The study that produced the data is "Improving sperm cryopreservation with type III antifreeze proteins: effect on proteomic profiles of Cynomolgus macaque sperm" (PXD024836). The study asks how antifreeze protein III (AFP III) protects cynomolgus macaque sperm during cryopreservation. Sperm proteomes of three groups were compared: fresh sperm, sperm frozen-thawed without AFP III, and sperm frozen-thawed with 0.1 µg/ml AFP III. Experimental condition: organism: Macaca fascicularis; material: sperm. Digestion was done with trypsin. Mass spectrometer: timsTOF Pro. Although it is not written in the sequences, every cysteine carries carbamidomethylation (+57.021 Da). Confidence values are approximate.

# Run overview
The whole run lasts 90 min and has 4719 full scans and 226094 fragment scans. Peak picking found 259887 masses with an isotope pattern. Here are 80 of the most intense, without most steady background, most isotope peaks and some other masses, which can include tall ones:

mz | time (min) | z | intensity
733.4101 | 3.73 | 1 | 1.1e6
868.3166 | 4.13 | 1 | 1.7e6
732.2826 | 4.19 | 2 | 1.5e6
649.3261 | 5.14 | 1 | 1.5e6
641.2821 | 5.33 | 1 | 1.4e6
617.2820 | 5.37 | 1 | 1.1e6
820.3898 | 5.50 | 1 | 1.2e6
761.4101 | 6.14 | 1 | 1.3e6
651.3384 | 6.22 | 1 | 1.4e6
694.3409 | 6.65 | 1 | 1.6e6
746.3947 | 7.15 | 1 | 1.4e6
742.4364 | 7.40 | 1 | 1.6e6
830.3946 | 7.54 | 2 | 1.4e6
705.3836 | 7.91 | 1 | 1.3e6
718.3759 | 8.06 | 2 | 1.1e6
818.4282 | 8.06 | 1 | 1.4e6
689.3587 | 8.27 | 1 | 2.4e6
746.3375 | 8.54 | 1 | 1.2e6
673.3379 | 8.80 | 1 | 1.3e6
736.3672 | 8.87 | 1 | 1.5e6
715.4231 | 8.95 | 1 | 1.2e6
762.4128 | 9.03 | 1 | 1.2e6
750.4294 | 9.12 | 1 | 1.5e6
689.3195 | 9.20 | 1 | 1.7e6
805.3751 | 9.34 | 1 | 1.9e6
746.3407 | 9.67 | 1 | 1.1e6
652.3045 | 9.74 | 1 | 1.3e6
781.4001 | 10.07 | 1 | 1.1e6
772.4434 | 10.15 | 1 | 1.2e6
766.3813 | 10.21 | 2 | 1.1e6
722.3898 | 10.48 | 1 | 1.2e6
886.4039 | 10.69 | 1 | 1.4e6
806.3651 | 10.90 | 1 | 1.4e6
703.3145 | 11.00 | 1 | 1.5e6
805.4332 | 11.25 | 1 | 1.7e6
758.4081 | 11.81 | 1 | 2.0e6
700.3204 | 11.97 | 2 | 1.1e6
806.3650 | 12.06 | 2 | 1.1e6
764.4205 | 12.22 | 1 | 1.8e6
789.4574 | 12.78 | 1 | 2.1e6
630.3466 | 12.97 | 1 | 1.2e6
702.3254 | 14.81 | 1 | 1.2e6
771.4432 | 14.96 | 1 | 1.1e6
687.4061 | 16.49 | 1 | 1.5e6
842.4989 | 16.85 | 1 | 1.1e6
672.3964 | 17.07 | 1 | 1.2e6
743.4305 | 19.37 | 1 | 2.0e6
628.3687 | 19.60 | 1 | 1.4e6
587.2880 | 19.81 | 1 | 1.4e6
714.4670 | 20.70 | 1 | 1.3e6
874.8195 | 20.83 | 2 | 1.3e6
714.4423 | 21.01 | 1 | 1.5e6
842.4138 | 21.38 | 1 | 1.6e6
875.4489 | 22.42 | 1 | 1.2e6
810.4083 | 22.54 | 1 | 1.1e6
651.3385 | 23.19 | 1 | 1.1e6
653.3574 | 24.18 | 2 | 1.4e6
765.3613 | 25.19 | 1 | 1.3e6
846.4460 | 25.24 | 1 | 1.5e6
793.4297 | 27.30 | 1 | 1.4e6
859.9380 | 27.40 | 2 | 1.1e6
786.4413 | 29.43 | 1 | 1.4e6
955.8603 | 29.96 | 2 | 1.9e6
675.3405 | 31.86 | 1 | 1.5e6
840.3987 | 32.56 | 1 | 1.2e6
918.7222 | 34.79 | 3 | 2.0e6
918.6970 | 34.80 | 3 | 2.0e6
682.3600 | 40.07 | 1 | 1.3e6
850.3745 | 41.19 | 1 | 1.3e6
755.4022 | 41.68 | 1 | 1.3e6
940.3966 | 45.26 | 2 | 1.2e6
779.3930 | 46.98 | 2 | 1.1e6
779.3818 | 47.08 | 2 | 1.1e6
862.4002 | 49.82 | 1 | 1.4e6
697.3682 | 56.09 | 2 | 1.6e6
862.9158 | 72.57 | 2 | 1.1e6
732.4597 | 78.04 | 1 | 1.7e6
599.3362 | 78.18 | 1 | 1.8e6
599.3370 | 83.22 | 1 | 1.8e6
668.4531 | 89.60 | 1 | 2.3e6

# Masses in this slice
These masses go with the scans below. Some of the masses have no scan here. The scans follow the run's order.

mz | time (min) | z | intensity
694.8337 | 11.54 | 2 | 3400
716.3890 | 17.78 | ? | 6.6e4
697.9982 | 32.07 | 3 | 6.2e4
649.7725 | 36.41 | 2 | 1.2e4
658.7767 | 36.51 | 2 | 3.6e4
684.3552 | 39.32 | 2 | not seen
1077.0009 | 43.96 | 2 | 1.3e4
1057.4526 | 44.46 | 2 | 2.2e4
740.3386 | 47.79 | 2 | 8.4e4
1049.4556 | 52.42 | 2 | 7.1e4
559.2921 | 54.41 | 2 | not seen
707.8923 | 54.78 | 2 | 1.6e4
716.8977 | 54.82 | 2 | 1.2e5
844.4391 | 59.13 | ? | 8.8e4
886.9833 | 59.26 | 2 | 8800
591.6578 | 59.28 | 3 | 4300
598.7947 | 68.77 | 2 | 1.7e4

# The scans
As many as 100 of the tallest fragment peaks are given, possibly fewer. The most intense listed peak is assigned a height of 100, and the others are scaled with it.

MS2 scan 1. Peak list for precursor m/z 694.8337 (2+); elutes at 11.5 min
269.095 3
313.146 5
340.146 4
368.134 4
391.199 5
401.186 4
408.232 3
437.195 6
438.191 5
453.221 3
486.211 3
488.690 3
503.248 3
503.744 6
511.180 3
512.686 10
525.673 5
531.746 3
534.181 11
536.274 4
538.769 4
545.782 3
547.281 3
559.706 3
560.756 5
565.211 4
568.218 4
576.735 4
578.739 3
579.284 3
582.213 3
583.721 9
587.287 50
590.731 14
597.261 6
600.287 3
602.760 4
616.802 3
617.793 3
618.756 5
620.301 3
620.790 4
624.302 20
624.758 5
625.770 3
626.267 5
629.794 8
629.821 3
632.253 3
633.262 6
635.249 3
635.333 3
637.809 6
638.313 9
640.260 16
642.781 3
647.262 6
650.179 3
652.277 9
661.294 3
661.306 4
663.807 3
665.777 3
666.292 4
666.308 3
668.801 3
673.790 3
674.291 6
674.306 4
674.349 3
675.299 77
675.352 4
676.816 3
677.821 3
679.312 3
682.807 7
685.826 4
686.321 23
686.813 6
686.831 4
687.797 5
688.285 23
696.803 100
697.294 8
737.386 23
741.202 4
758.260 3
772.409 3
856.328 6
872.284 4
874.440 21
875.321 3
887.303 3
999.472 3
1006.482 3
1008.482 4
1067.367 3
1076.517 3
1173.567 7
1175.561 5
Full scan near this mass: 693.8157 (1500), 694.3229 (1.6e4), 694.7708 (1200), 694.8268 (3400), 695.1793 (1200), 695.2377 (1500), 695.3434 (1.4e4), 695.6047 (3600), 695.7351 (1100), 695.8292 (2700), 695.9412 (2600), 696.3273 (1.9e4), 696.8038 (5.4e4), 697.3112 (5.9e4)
Marked peaks: 624.30 [y5] | 737.39 [y6] | 874.44 [y7] | 503.25 [y8^2+] | 1076.52 [y9] | 538.77 [y9^2+] | 1173.57 [y10] | 587.29 [y10^2+] | 637.81 [y11^2+] | 313.15 [b3] | 652.28 [b6] | 635.25 [b6-NH3] | 685.83 [prec-H2O^2+] | 686.32 [prec-NH3^2+] | 453.22 [AMHI internal] | 638.31 [y11^2+ iso1]
Best candidate: NTPAMHIAYQSR (0.99)

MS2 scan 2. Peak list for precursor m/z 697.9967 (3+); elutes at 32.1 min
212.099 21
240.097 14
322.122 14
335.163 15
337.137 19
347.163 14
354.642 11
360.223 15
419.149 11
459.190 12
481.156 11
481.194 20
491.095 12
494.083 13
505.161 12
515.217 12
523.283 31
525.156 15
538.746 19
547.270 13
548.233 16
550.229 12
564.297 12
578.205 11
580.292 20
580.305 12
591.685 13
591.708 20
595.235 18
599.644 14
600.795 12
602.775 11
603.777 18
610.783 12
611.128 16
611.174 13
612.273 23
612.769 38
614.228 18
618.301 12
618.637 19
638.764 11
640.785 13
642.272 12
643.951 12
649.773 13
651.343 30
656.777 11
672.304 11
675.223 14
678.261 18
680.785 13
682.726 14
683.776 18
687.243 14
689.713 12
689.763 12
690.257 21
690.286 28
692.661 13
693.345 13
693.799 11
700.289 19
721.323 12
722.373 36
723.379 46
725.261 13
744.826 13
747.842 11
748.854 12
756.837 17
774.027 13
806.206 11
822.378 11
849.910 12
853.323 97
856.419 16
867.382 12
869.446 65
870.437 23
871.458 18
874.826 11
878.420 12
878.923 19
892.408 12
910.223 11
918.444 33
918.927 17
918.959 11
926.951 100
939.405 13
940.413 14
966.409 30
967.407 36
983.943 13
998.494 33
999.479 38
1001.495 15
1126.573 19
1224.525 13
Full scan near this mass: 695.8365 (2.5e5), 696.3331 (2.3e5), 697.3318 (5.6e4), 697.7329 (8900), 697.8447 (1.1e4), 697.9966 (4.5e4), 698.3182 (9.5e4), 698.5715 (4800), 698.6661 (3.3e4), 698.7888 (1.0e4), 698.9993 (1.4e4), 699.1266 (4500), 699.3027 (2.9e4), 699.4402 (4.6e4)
Marked peaks: 360.22 [y3] | 523.28 [y4] | 580.31 [y5] | 651.34 [y6] | 722.37 [y7] | 869.45 [y8] | 998.49 [y9] | 1126.57 [y10] | 849.91 [y15^2+] | 878.42 [y16^2+] | 926.95 [y17^2+] | 618.30 [y17^3+] | 240.10 [b2] | 481.19 [b5] | 595.24 [b6] | 853.32 [b8] | 966.41 [b9] | 612.27 [b11^2+] | 721.32 [b13^2+] | 756.84 [b14^2+] | 918.44 [y17-NH3^2+] | 578.21 [b6-NH3] | 538.75 [b10-H2O^2+] | 603.78 [b11-NH3^2+] | 747.84 [b14-H2O^2+] | 212.10 [a2] | 618.64 [y17^3+ iso1] | 878.92 [y16^2+ iso1] | 967.41 [b9 iso1]
Best candidate: QE(-18.01)PGSNEEIKEFAAGYNVK (0.85)

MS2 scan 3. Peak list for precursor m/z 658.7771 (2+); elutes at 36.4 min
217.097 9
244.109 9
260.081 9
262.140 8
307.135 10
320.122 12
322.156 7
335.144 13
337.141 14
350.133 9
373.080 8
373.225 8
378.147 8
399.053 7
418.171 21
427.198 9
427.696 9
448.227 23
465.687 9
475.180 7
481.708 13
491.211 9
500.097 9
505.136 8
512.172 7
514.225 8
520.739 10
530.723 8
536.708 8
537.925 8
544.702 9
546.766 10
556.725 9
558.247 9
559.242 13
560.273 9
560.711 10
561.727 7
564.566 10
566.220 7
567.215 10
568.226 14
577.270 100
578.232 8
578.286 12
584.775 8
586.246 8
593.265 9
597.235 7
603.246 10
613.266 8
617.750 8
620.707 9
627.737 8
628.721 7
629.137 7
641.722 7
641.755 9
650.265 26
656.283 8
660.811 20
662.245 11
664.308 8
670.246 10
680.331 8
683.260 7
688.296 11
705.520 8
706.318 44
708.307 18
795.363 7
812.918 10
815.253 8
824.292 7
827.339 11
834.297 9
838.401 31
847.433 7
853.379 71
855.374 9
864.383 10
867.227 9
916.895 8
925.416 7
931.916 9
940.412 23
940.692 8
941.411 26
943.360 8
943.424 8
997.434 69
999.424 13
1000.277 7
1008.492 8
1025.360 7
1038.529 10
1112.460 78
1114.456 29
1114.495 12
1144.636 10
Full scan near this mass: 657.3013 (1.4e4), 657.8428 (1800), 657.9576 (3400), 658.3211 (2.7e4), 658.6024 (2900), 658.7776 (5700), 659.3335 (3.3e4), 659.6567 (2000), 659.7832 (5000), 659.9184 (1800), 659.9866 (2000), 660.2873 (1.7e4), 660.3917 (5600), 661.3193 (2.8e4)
Marked peaks: 335.14 [y2] | 448.23 [y3] | 577.27 [y4] | 706.32 [y5] | 853.38 [y6] | 427.20 [y6^2+] | 940.41 [y7] | 997.43 [y8] | 1112.46 [y9] | 556.73 [y9^2+] | 320.12 [b3] | 688.30 [y5-H2O] | 650.27 [prec-NH3^2+] | 427.70 [y6^2+ iso1] | 941.41 [y7 iso1]
Best candidate: GFDGSFEELCR (0.99)

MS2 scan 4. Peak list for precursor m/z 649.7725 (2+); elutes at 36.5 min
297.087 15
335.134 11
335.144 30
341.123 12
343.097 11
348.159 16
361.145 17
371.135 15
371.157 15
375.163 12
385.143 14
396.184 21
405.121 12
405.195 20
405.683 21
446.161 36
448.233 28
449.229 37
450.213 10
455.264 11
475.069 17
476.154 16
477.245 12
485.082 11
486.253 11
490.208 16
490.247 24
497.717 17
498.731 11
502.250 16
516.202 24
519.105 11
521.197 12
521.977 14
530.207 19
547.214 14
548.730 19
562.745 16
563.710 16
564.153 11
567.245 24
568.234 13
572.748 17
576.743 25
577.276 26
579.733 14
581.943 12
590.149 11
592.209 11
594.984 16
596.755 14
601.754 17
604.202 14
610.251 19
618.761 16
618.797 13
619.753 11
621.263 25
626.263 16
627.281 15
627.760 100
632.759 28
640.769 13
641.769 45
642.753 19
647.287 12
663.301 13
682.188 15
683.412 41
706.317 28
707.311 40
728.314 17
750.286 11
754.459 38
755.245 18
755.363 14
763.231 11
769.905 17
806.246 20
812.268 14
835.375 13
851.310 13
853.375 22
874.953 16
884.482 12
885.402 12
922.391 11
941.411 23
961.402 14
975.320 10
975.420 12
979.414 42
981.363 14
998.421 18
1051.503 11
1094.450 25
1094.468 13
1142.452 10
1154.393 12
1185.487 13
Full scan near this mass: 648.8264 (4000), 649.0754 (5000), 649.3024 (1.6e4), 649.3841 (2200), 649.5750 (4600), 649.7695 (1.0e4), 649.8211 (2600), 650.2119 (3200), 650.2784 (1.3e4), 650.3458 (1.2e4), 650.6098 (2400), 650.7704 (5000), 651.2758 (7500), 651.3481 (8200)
Compared with scan 3, the neutral mass is about 18.01 Da lighter. Recurring here: that scan's y2, y3, y4, y5 and y6. Shifted by that mass: that scan's y7 to 922.39, y8 to 979.41, y9 to 1094.45.
Marked peaks: 335.14 [y2] | 448.23 [y3] | 577.28 [y4] | 706.32 [y5] | 853.38 [y6] | 922.39 [y7] | 979.41 [y8] | 490.21 [y8^2+] | 1094.45 [y9] | 621.26 [y10^2+] | 446.16 [b5] | 851.31 [b8] | 835.38 [y6-H2O] | 961.40 [y8-H2O] | 640.77 [prec-H2O^2+]
Best candidate: GFDGS(-18.01)FEELCR (0.85)

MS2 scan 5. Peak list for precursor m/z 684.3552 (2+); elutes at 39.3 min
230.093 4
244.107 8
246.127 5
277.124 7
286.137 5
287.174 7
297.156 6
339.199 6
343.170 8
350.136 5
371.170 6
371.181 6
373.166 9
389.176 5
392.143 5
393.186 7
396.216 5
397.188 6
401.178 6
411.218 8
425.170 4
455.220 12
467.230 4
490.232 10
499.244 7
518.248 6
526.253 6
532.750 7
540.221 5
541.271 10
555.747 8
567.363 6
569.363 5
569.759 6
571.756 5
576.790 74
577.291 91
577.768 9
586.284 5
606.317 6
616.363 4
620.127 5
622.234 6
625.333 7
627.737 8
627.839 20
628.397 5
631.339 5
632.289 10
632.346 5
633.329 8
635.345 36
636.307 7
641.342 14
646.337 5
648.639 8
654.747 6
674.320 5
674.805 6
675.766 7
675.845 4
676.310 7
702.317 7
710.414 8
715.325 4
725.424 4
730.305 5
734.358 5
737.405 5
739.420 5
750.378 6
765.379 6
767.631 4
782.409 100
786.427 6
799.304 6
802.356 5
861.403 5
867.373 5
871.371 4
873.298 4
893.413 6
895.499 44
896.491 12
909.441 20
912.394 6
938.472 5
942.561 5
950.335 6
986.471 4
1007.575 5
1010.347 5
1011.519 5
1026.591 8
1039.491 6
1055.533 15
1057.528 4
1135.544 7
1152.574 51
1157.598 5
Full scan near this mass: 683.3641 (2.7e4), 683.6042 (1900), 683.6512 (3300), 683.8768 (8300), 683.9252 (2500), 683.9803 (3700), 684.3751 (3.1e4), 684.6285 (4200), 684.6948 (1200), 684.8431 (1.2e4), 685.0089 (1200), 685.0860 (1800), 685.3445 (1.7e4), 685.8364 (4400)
Marked peaks: 635.35 [y5] | 782.41 [y6] | 895.50 [y7] | 1055.53 [y8] | 1152.57 [y9] | 576.79 [y9^2+] | 765.38 [y6-NH3] | 1135.54 [y9-NH3] | 675.85 [prec-NH3^2+] | 371.17 [PCI internal] | 702.32 [PCIFPS internal] | 577.29 [y9^2+ iso1]
Best candidate: SKPCIFPSIYR (0.99)

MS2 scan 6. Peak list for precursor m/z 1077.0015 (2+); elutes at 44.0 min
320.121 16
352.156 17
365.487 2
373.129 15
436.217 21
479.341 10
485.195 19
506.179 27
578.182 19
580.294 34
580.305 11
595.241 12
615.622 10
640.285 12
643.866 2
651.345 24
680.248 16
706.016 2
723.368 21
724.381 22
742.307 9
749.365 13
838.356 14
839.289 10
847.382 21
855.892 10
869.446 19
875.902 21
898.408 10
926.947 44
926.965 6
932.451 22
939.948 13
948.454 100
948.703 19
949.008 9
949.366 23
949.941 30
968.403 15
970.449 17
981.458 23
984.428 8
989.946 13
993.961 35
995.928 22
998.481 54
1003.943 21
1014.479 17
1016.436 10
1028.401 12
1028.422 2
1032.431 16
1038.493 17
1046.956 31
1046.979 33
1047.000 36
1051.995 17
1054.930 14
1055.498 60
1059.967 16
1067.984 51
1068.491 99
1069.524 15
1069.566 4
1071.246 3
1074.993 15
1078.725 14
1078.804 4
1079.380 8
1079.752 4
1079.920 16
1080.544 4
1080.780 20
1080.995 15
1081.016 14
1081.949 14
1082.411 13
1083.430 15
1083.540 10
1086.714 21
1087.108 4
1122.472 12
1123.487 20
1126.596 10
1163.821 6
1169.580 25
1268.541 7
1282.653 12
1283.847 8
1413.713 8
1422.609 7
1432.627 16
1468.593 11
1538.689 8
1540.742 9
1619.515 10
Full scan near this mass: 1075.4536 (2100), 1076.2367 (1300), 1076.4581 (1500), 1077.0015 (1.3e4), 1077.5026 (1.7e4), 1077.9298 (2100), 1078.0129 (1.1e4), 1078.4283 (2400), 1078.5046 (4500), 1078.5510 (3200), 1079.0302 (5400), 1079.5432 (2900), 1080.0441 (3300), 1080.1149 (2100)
Compared with scan 2, this peptide measures about 61.02 Da heavier. The peaks in common include that scan's y5, y6, y8 and y9.
Marked peaks: 580.31 [y5] | 651.35 [y6] | 869.45 [y8] | 998.48 [y9] | 1169.58 [y10] | 1282.65 [y11] | 1540.74 [y13] | 948.45 [y17^2+] | 742.31 [b7] | 984.43 [b9] | 1003.94 [b18^2+] | 981.46 [y9-NH3] | 939.95 [y17-NH3^2+] | 595.24 [b6-H2O] | 1067.98 [prec-H2O^2+] | 1068.49 [prec-NH3^2+] | 485.20 [PGSNE internal]
Best candidate: QEPGSNEEIK(+43.01)EFAAGYNVK (0.90)

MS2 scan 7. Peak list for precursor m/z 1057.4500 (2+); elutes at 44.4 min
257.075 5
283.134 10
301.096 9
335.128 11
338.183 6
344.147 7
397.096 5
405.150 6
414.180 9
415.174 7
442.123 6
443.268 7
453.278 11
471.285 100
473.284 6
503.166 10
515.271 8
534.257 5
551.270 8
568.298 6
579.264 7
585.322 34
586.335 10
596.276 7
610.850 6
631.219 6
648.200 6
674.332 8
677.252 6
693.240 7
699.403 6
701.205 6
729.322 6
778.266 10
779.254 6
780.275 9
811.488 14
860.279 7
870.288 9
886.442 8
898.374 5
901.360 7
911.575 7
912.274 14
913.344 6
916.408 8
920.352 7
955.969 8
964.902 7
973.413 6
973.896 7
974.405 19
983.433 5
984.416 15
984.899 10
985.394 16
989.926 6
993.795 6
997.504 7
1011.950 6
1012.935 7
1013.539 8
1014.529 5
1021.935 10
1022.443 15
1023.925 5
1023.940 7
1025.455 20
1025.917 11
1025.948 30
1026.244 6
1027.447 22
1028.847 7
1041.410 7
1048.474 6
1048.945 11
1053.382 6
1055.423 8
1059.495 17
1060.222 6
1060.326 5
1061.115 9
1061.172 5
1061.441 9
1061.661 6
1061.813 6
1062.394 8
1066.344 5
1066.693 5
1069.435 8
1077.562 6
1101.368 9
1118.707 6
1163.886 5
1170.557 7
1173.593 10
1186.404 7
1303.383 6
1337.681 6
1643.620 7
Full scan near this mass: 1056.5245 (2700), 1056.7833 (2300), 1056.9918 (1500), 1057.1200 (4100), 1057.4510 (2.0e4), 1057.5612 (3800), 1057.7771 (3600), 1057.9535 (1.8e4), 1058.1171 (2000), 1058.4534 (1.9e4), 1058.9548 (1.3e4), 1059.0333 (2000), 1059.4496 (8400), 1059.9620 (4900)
Marked peaks: 471.29 [y4] | 811.49 [y7] | 1173.59 [y10] | 916.41 [y15^2+] | 973.41 [y16^2+] | 1021.94 [y17^2+] | 414.18 [b4] | 778.27 [b7] | 1101.37 [b9] | 1643.62 [b14] | 453.28 [y4-H2O] | 568.30 [y5-NH3] | 964.90 [y16-NH3^2+] | 1012.94 [y17-H2O^2+] | 1025.46 [prec-CH4SO^2+] | 1048.47 [prec-H2O^2+] | 1048.95 [prec-NH3^2+] | 1022.44 [y17^2+ iso1] | 1025.95 [prec-CH4SO^2+ iso1]
Best candidate: APNMCGM(+15.99)YCSDLLNPNLK (0.95)

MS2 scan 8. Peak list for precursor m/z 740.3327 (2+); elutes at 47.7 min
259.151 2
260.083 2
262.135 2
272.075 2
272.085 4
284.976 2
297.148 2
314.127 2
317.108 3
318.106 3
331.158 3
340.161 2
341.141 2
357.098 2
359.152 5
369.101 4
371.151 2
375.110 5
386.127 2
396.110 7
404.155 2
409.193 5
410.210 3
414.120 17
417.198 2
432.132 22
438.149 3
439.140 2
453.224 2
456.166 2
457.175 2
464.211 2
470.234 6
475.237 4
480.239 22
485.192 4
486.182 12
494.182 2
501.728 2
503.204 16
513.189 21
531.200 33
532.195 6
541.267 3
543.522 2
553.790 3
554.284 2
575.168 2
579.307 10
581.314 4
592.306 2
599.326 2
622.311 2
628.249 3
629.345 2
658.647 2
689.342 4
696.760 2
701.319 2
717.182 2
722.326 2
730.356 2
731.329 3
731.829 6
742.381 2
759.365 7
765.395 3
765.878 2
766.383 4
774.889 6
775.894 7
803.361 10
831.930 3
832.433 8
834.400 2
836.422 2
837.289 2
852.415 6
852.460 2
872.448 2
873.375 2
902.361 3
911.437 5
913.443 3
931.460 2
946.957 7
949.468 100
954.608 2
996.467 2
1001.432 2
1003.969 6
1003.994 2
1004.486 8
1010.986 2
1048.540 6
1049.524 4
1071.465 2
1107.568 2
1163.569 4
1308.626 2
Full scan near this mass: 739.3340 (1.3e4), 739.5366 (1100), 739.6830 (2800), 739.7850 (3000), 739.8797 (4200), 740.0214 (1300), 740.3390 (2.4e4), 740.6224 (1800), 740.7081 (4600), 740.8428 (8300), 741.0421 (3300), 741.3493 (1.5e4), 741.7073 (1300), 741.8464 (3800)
Marked peaks: 262.14 [y2] | 480.24 [y4] | 579.31 [y5] | 765.40 [y6] | 852.42 [y7] | 949.47 [y8] | 475.24 [y8^2+] | 1048.54 [y9] | 1163.57 [y10] | 317.11 [b4] | 432.13 [b5] | 531.20 [b6] | 628.25 [b7] | 1071.47 [b11] | 834.40 [y7-H2O] | 931.46 [y8-H2O] | 414.12 [b5-H2O] | 513.19 [b6-H2O] | 503.20 [a6] | 731.33 [prec-H2O^2+] | 731.83 [prec-NH3^2+] | 260.08 [DGS internal] | 359.15 [GSDV internal] | 375.11 [DGSD internal] | 470.23 [VPSW internal] | 541.27 [PSWVA internal]
Best candidate: GDGSDVPSWVAFDK (0.99)

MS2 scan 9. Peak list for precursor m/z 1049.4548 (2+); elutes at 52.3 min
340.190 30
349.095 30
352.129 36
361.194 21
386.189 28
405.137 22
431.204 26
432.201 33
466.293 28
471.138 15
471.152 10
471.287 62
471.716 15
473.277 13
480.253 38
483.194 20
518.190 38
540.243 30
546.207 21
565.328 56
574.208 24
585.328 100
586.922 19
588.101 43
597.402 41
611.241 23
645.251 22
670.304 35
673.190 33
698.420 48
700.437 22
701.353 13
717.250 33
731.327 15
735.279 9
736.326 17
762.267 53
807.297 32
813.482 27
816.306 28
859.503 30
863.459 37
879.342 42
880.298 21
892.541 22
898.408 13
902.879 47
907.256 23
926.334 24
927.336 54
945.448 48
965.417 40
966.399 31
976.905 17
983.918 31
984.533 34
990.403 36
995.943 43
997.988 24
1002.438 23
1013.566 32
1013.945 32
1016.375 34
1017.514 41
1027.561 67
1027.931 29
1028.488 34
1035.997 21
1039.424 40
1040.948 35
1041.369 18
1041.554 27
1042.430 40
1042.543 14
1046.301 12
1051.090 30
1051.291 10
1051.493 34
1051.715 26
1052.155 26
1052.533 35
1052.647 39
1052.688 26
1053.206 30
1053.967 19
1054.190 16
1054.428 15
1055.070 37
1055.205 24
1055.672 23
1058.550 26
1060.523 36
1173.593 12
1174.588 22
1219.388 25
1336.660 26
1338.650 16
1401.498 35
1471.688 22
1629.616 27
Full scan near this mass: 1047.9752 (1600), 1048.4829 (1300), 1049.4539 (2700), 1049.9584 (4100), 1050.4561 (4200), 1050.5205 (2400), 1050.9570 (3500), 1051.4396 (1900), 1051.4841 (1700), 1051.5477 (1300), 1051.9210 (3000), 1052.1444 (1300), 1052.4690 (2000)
Relative to scan 7, the neutral mass is about 15.99 Da lighter. The peaks in common include that scan's y4 and y10. Moved by the same mass, divided by the ion's charge: scan 7's b7 to 762.27, y16^2+ to 965.42, y17^2+ to 1013.95.
Marked peaks: 471.29 [y4] | 585.33 [y5] | 698.42 [y6] | 1013.57 [y9] | 1173.59 [y10] | 1336.66 [y11] | 965.42 [y16^2+] | 1013.95 [y17^2+] | 574.21 [b5] | 762.27 [b7] | 1040.95 [prec-NH3^2+]
Best candidate: APNMCGMYCSDLLNPNLK (0.99)

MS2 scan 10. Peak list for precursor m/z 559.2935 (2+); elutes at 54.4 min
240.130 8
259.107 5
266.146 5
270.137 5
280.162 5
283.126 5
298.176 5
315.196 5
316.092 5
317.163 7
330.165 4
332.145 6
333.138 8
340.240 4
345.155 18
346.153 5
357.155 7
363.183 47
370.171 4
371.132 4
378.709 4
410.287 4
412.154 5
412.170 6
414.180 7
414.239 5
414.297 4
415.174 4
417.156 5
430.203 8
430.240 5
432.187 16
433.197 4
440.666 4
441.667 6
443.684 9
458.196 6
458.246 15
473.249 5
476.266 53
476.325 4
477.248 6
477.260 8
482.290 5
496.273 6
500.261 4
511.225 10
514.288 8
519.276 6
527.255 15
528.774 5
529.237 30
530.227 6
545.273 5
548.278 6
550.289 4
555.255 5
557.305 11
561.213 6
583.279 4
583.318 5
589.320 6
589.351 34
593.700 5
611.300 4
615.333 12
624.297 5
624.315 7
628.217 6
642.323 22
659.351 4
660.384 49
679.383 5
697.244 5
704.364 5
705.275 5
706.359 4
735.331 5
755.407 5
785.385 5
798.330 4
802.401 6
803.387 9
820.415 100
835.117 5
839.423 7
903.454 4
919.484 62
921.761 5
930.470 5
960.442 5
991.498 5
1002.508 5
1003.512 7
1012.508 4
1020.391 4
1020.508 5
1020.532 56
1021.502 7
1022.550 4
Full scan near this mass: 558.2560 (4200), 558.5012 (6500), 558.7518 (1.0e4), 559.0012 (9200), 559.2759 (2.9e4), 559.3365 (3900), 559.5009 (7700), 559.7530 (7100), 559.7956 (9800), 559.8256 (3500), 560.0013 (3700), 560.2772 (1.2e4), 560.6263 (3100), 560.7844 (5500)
Marked peaks: 363.18 [y3] | 476.27 [y4] | 589.35 [y5] | 660.38 [y6] | 820.42 [y7] | 919.48 [y8] | 1020.53 [y9] | 298.18 [b3] | 458.20 [b4] | 529.24 [b5] | 642.32 [b6] | 755.41 [b7] | 346.15 [y3-NH3] | 802.40 [y7-H2O] | 803.39 [y7-NH3] | 1002.51 [y9-H2O] | 1003.51 [y9-NH3] | 280.16 [b3-H2O] | 511.23 [b5-H2O] | 624.32 [b6-H2O] | 550.29 [prec-H2O^2+] | 330.17 [LTD internal] | 345.16 [CAL internal] | 432.19 [TVCA internal]
Best candidate: PTVCALLTDK (0.99)

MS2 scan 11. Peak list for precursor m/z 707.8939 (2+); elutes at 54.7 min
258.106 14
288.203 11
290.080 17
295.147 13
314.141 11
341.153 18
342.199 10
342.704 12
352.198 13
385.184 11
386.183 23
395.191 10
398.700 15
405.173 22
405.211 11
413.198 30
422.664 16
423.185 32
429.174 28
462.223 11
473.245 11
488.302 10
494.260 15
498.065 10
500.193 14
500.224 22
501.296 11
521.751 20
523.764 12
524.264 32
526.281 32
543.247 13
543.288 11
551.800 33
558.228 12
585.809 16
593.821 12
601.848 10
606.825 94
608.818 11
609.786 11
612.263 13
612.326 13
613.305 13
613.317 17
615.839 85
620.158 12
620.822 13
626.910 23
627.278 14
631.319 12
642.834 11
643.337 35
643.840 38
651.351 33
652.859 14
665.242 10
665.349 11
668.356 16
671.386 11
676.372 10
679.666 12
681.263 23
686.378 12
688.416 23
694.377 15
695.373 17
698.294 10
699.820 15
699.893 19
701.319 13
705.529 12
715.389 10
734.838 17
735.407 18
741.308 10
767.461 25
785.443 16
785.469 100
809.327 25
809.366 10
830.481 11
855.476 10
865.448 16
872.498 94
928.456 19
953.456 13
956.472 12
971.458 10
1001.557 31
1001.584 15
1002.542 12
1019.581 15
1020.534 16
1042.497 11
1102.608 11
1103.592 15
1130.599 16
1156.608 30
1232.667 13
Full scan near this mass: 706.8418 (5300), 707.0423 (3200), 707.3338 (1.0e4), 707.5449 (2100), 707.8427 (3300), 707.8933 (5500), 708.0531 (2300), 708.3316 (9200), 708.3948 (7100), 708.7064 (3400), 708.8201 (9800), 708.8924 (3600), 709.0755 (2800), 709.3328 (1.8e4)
Marked peaks: 488.30 [y4] | 688.42 [y6] | 785.47 [y7] | 872.50 [y8] | 1102.61 [y10] | 551.80 [y10^2+] | 615.84 [y11^2+] | 651.35 [y12^2+] | 543.29 [b5] | 671.39 [y6-NH3] | 767.46 [y7-H2O] | 855.48 [y8-NH3] | 1001.56 [y9-H2O] | 1002.54 [y9-NH3] | 606.83 [y11-H2O^2+] | 642.83 [y12-NH3^2+] | 342.20 [IDI internal] | 413.20 [PSID internal] | 526.28 [PSIDI internal]
Best candidate: LAQT(-18.01)FSPSIDILK (0.85)

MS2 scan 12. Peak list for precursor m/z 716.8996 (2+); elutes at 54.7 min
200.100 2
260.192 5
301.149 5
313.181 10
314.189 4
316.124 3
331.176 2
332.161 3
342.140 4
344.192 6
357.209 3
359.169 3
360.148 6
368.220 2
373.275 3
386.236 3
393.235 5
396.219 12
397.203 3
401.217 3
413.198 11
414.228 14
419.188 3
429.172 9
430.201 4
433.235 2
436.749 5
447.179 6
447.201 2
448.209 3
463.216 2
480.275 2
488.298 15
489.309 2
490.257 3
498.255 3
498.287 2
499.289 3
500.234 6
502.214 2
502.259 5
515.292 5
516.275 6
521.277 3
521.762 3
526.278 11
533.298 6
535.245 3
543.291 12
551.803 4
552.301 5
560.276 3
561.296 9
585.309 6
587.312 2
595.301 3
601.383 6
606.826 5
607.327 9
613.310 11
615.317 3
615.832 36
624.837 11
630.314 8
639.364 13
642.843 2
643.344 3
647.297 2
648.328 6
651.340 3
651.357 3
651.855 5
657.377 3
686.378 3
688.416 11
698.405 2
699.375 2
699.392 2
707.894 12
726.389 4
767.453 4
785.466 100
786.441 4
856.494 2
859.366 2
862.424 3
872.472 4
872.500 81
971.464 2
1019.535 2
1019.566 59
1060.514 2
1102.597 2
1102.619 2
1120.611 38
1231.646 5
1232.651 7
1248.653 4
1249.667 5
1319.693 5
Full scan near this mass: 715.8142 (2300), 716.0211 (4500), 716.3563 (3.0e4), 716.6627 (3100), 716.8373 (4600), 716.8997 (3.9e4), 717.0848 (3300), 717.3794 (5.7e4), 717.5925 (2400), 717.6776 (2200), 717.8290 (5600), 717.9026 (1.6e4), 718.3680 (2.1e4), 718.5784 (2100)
Relative to scan 11, the neutral mass is about 18.01 Da heavier. Shared peaks include that scan's y4, y6, y7 and y8. Shifted by that mass, divided by the ion's charge: scan 11's b5 to 561.30, y10 to 1120.61, y11^2+ to 624.84.
Marked peaks: 260.19 [y2] | 373.28 [y3] | 488.30 [y4] | 601.38 [y5] | 688.42 [y6] | 785.47 [y7] | 393.24 [y7^2+] | 872.50 [y8] | 436.75 [y8^2+] | 1019.57 [y9] | 1120.61 [y10] | 1248.65 [y11] | 624.84 [y11^2+] | 1319.69 [y12] | 313.18 [b3] | 414.23 [b4] | 561.30 [b5] | 648.33 [b6] | 1060.51 [b10] | 767.45 [y7-H2O] | 1102.60 [y10-H2O] | 551.80 [y10-H2O^2+] | 552.30 [y10-NH3^2+] | 1231.65 [y11-NH3] | 615.83 [y11-H2O^2+] | 651.36 [y12-H2O^2+] | 396.22 [b4-H2O] | 397.20 [b4-NH3] | 543.29 [b5-H2O] | 630.31 [b6-H2O] | 386.24 [a4] | 533.30 [a5] | 707.89 [prec-H2O^2+] | 200.10 [AQ internal] | 301.15 [AQT internal] | 413.20 [PSID internal] | 419.19 [FSPS internal] | 526.28 [PSIDI internal] | 639.36 [PSIDIL internal] | 1232.65 [y11-NH3 iso1] | 1249.67 [y11 iso1]
Best candidate: LAQTFSPSIDILK (0.99)

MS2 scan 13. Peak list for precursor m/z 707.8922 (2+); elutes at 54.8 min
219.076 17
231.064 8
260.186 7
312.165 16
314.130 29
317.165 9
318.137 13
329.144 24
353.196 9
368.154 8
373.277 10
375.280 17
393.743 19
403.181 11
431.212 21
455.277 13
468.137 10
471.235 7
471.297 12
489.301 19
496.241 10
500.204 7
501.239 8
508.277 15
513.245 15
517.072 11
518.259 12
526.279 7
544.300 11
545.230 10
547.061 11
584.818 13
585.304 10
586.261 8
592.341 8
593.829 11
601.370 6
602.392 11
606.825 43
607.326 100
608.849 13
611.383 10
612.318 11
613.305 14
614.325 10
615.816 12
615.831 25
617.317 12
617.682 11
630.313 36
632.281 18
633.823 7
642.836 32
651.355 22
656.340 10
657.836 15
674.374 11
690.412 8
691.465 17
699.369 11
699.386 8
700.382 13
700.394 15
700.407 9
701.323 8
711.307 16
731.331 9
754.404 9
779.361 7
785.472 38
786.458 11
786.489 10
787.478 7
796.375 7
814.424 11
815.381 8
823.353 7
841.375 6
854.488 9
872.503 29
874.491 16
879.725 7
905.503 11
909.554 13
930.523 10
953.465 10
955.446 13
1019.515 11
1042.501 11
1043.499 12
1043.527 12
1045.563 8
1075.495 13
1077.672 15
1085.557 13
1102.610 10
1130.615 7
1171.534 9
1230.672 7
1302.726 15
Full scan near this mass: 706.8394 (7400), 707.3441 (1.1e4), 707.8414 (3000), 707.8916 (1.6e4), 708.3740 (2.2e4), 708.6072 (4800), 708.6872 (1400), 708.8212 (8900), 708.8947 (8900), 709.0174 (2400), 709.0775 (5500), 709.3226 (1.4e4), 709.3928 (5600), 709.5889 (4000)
Same precursor as scan 11 and at about the same time. Shared peaks include that scan's y7, y8, y10, y11^2+ and y12^2+.
Marked peaks: 373.28 [y3] | 785.47 [y7] | 872.50 [y8] | 1102.61 [y10] | 1230.67 [y11] | 615.83 [y11^2+] | 651.36 [y12^2+] | 630.31 [b6] | 814.42 [b8] | 1042.50 [b10] | 854.49 [y8-H2O] | 606.83 [y11-H2O^2+] | 607.33 [y11-NH3^2+] | 642.84 [y12-NH3^2+] | 612.32 [b6-H2O] | 613.31 [b6-NH3] | 699.39 [prec-NH3^2+] | 1043.50 [b10 iso1]
Best candidate: LAQT(-18.01)FSPSIDILK (0.85)

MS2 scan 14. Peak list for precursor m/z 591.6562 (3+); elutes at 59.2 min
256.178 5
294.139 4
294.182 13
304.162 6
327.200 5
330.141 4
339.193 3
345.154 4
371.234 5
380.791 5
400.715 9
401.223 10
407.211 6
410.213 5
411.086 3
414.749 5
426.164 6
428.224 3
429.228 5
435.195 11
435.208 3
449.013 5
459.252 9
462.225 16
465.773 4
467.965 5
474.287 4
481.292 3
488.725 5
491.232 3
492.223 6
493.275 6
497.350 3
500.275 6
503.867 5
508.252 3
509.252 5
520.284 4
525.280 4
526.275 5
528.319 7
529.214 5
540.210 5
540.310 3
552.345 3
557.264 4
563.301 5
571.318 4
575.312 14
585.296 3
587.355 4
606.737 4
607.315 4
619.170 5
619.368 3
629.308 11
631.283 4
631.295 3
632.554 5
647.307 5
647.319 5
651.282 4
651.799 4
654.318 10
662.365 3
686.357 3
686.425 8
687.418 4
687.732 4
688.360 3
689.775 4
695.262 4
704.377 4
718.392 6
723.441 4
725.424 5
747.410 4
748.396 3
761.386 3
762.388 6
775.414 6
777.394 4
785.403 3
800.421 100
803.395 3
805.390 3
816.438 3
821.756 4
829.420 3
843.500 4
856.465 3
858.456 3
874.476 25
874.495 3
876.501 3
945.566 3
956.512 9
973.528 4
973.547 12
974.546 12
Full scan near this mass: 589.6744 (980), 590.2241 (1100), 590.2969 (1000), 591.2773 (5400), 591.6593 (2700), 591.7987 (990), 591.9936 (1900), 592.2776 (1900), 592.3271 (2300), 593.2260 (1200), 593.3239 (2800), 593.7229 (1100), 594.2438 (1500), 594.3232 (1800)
Marked peaks: 462.23 [y3] | 575.31 [y4] | 800.42 [y6] | 400.72 [y6^2+] | 956.51 [y8] | 686.43 [b6] | 874.48 [b8] | 973.55 [b9] | 856.47 [b8-H2O] | 429.23 [b8-NH3^2+] | 327.20 [KPT internal] | 428.22 [QIW internal] | 459.25 [PTIF internal] | 525.28 [PQIW internal] | 557.26 [QIWE internal] | 647.32 [PTIFMG internal] | 654.32 [PQIWE internal] | 974.55 [b9 iso1]
Best candidate: VKPTIFMGVPQIWEK (0.90)

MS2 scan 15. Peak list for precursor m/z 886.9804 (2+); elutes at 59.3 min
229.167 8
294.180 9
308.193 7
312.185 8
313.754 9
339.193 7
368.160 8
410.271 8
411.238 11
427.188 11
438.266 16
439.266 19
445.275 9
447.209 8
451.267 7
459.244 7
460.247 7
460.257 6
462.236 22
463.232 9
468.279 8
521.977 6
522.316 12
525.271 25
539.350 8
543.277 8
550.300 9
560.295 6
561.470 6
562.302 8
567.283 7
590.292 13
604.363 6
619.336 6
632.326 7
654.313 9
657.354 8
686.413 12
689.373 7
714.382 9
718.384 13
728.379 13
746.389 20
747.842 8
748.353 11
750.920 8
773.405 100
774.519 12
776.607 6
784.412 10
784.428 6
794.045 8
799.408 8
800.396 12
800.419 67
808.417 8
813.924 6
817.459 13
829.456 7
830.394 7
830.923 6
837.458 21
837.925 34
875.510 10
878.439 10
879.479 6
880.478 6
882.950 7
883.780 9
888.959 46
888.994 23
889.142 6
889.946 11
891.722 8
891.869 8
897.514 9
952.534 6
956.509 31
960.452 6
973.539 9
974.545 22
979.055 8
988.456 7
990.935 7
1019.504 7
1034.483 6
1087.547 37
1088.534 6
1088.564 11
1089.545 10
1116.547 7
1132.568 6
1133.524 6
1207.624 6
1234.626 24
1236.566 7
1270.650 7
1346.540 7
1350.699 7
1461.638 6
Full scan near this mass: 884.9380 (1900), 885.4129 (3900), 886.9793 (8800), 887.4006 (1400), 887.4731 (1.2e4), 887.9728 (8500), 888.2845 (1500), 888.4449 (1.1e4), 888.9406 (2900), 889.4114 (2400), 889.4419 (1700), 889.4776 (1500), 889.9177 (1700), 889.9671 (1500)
The same neutral mass as scan 14, at another charge and at about the same time. Shared peaks include scan 14's b6, b9, y3, y6 and y8.
Marked peaks: 462.24 [y3] | 800.42 [y6] | 956.51 [y8] | 1087.55 [y9] | 1234.63 [y10] | 773.41 [y13^2+] | 837.46 [y14^2+] | 539.35 [b5] | 686.41 [b6] | 817.46 [b7] | 973.54 [b9] | 813.92 [b14^2+] | 308.19 [b3-NH3] | 522.32 [b5-NH3] | 438.27 [VPQI internal] | 590.29 [PTIFM internal] | 654.31 [PQIWE internal]
Best candidate: VKPTIFMGVPQIWEK (0.99)

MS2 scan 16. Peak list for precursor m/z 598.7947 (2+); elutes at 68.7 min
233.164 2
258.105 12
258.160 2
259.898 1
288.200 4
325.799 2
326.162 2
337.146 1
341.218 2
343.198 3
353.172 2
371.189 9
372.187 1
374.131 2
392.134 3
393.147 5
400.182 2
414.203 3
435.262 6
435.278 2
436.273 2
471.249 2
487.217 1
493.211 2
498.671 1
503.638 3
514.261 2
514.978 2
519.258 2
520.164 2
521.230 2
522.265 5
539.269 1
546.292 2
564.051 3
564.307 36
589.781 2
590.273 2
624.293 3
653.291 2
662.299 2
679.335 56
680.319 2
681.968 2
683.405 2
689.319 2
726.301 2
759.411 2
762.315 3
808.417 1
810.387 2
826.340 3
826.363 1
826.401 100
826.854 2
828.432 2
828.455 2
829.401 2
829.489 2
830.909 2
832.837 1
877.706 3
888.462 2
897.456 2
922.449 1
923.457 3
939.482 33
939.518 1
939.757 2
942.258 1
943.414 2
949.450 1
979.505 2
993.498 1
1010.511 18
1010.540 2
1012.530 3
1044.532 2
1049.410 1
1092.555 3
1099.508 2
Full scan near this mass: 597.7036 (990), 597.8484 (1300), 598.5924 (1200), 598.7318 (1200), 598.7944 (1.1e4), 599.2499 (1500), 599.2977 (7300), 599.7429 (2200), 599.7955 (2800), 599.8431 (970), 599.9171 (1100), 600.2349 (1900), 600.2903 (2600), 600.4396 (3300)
Marked peaks: 288.20 [y2] | 435.26 [y3] | 564.31 [y4] | 679.34 [y5] | 826.40 [y6] | 939.48 [y7] | 1010.51 [y8] | 258.11 [b3] | 371.19 [b4] | 762.32 [b7] | 546.29 [y4-H2O] | 922.45 [y7-NH3] | 993.50 [y8-NH3]
Best candidate: DAALFDEFLR (0.99)

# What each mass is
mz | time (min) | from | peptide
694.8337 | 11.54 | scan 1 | NTPAMHIAYQSR
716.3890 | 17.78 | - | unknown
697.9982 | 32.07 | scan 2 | QE(-18.01)PGSNEEIKEFAAGYNVK
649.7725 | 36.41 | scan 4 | GFDGS(-18.01)FEELCR
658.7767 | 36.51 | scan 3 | GFDGSFEELCR
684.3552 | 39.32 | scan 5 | SKPCIFPSIYR
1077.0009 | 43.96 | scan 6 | QEPGSNEEIK(+43.01)EFAAGYNVK
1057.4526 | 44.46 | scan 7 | APNMCGM(+15.99)YCSDLLNPNLK
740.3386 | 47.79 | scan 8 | GDGSDVPSWVAFDK
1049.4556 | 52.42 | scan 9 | APNMCGMYCSDLLNPNLK
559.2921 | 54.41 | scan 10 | PTVCALLTDK
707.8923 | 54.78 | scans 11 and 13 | LAQT(-18.01)FSPSIDILK
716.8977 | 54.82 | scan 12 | LAQTFSPSIDILK
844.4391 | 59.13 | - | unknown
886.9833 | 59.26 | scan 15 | VKPTIFMGVPQIWEK
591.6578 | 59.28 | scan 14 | VKPTIFMGVPQIWEK
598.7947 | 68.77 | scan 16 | DAALFDEFLR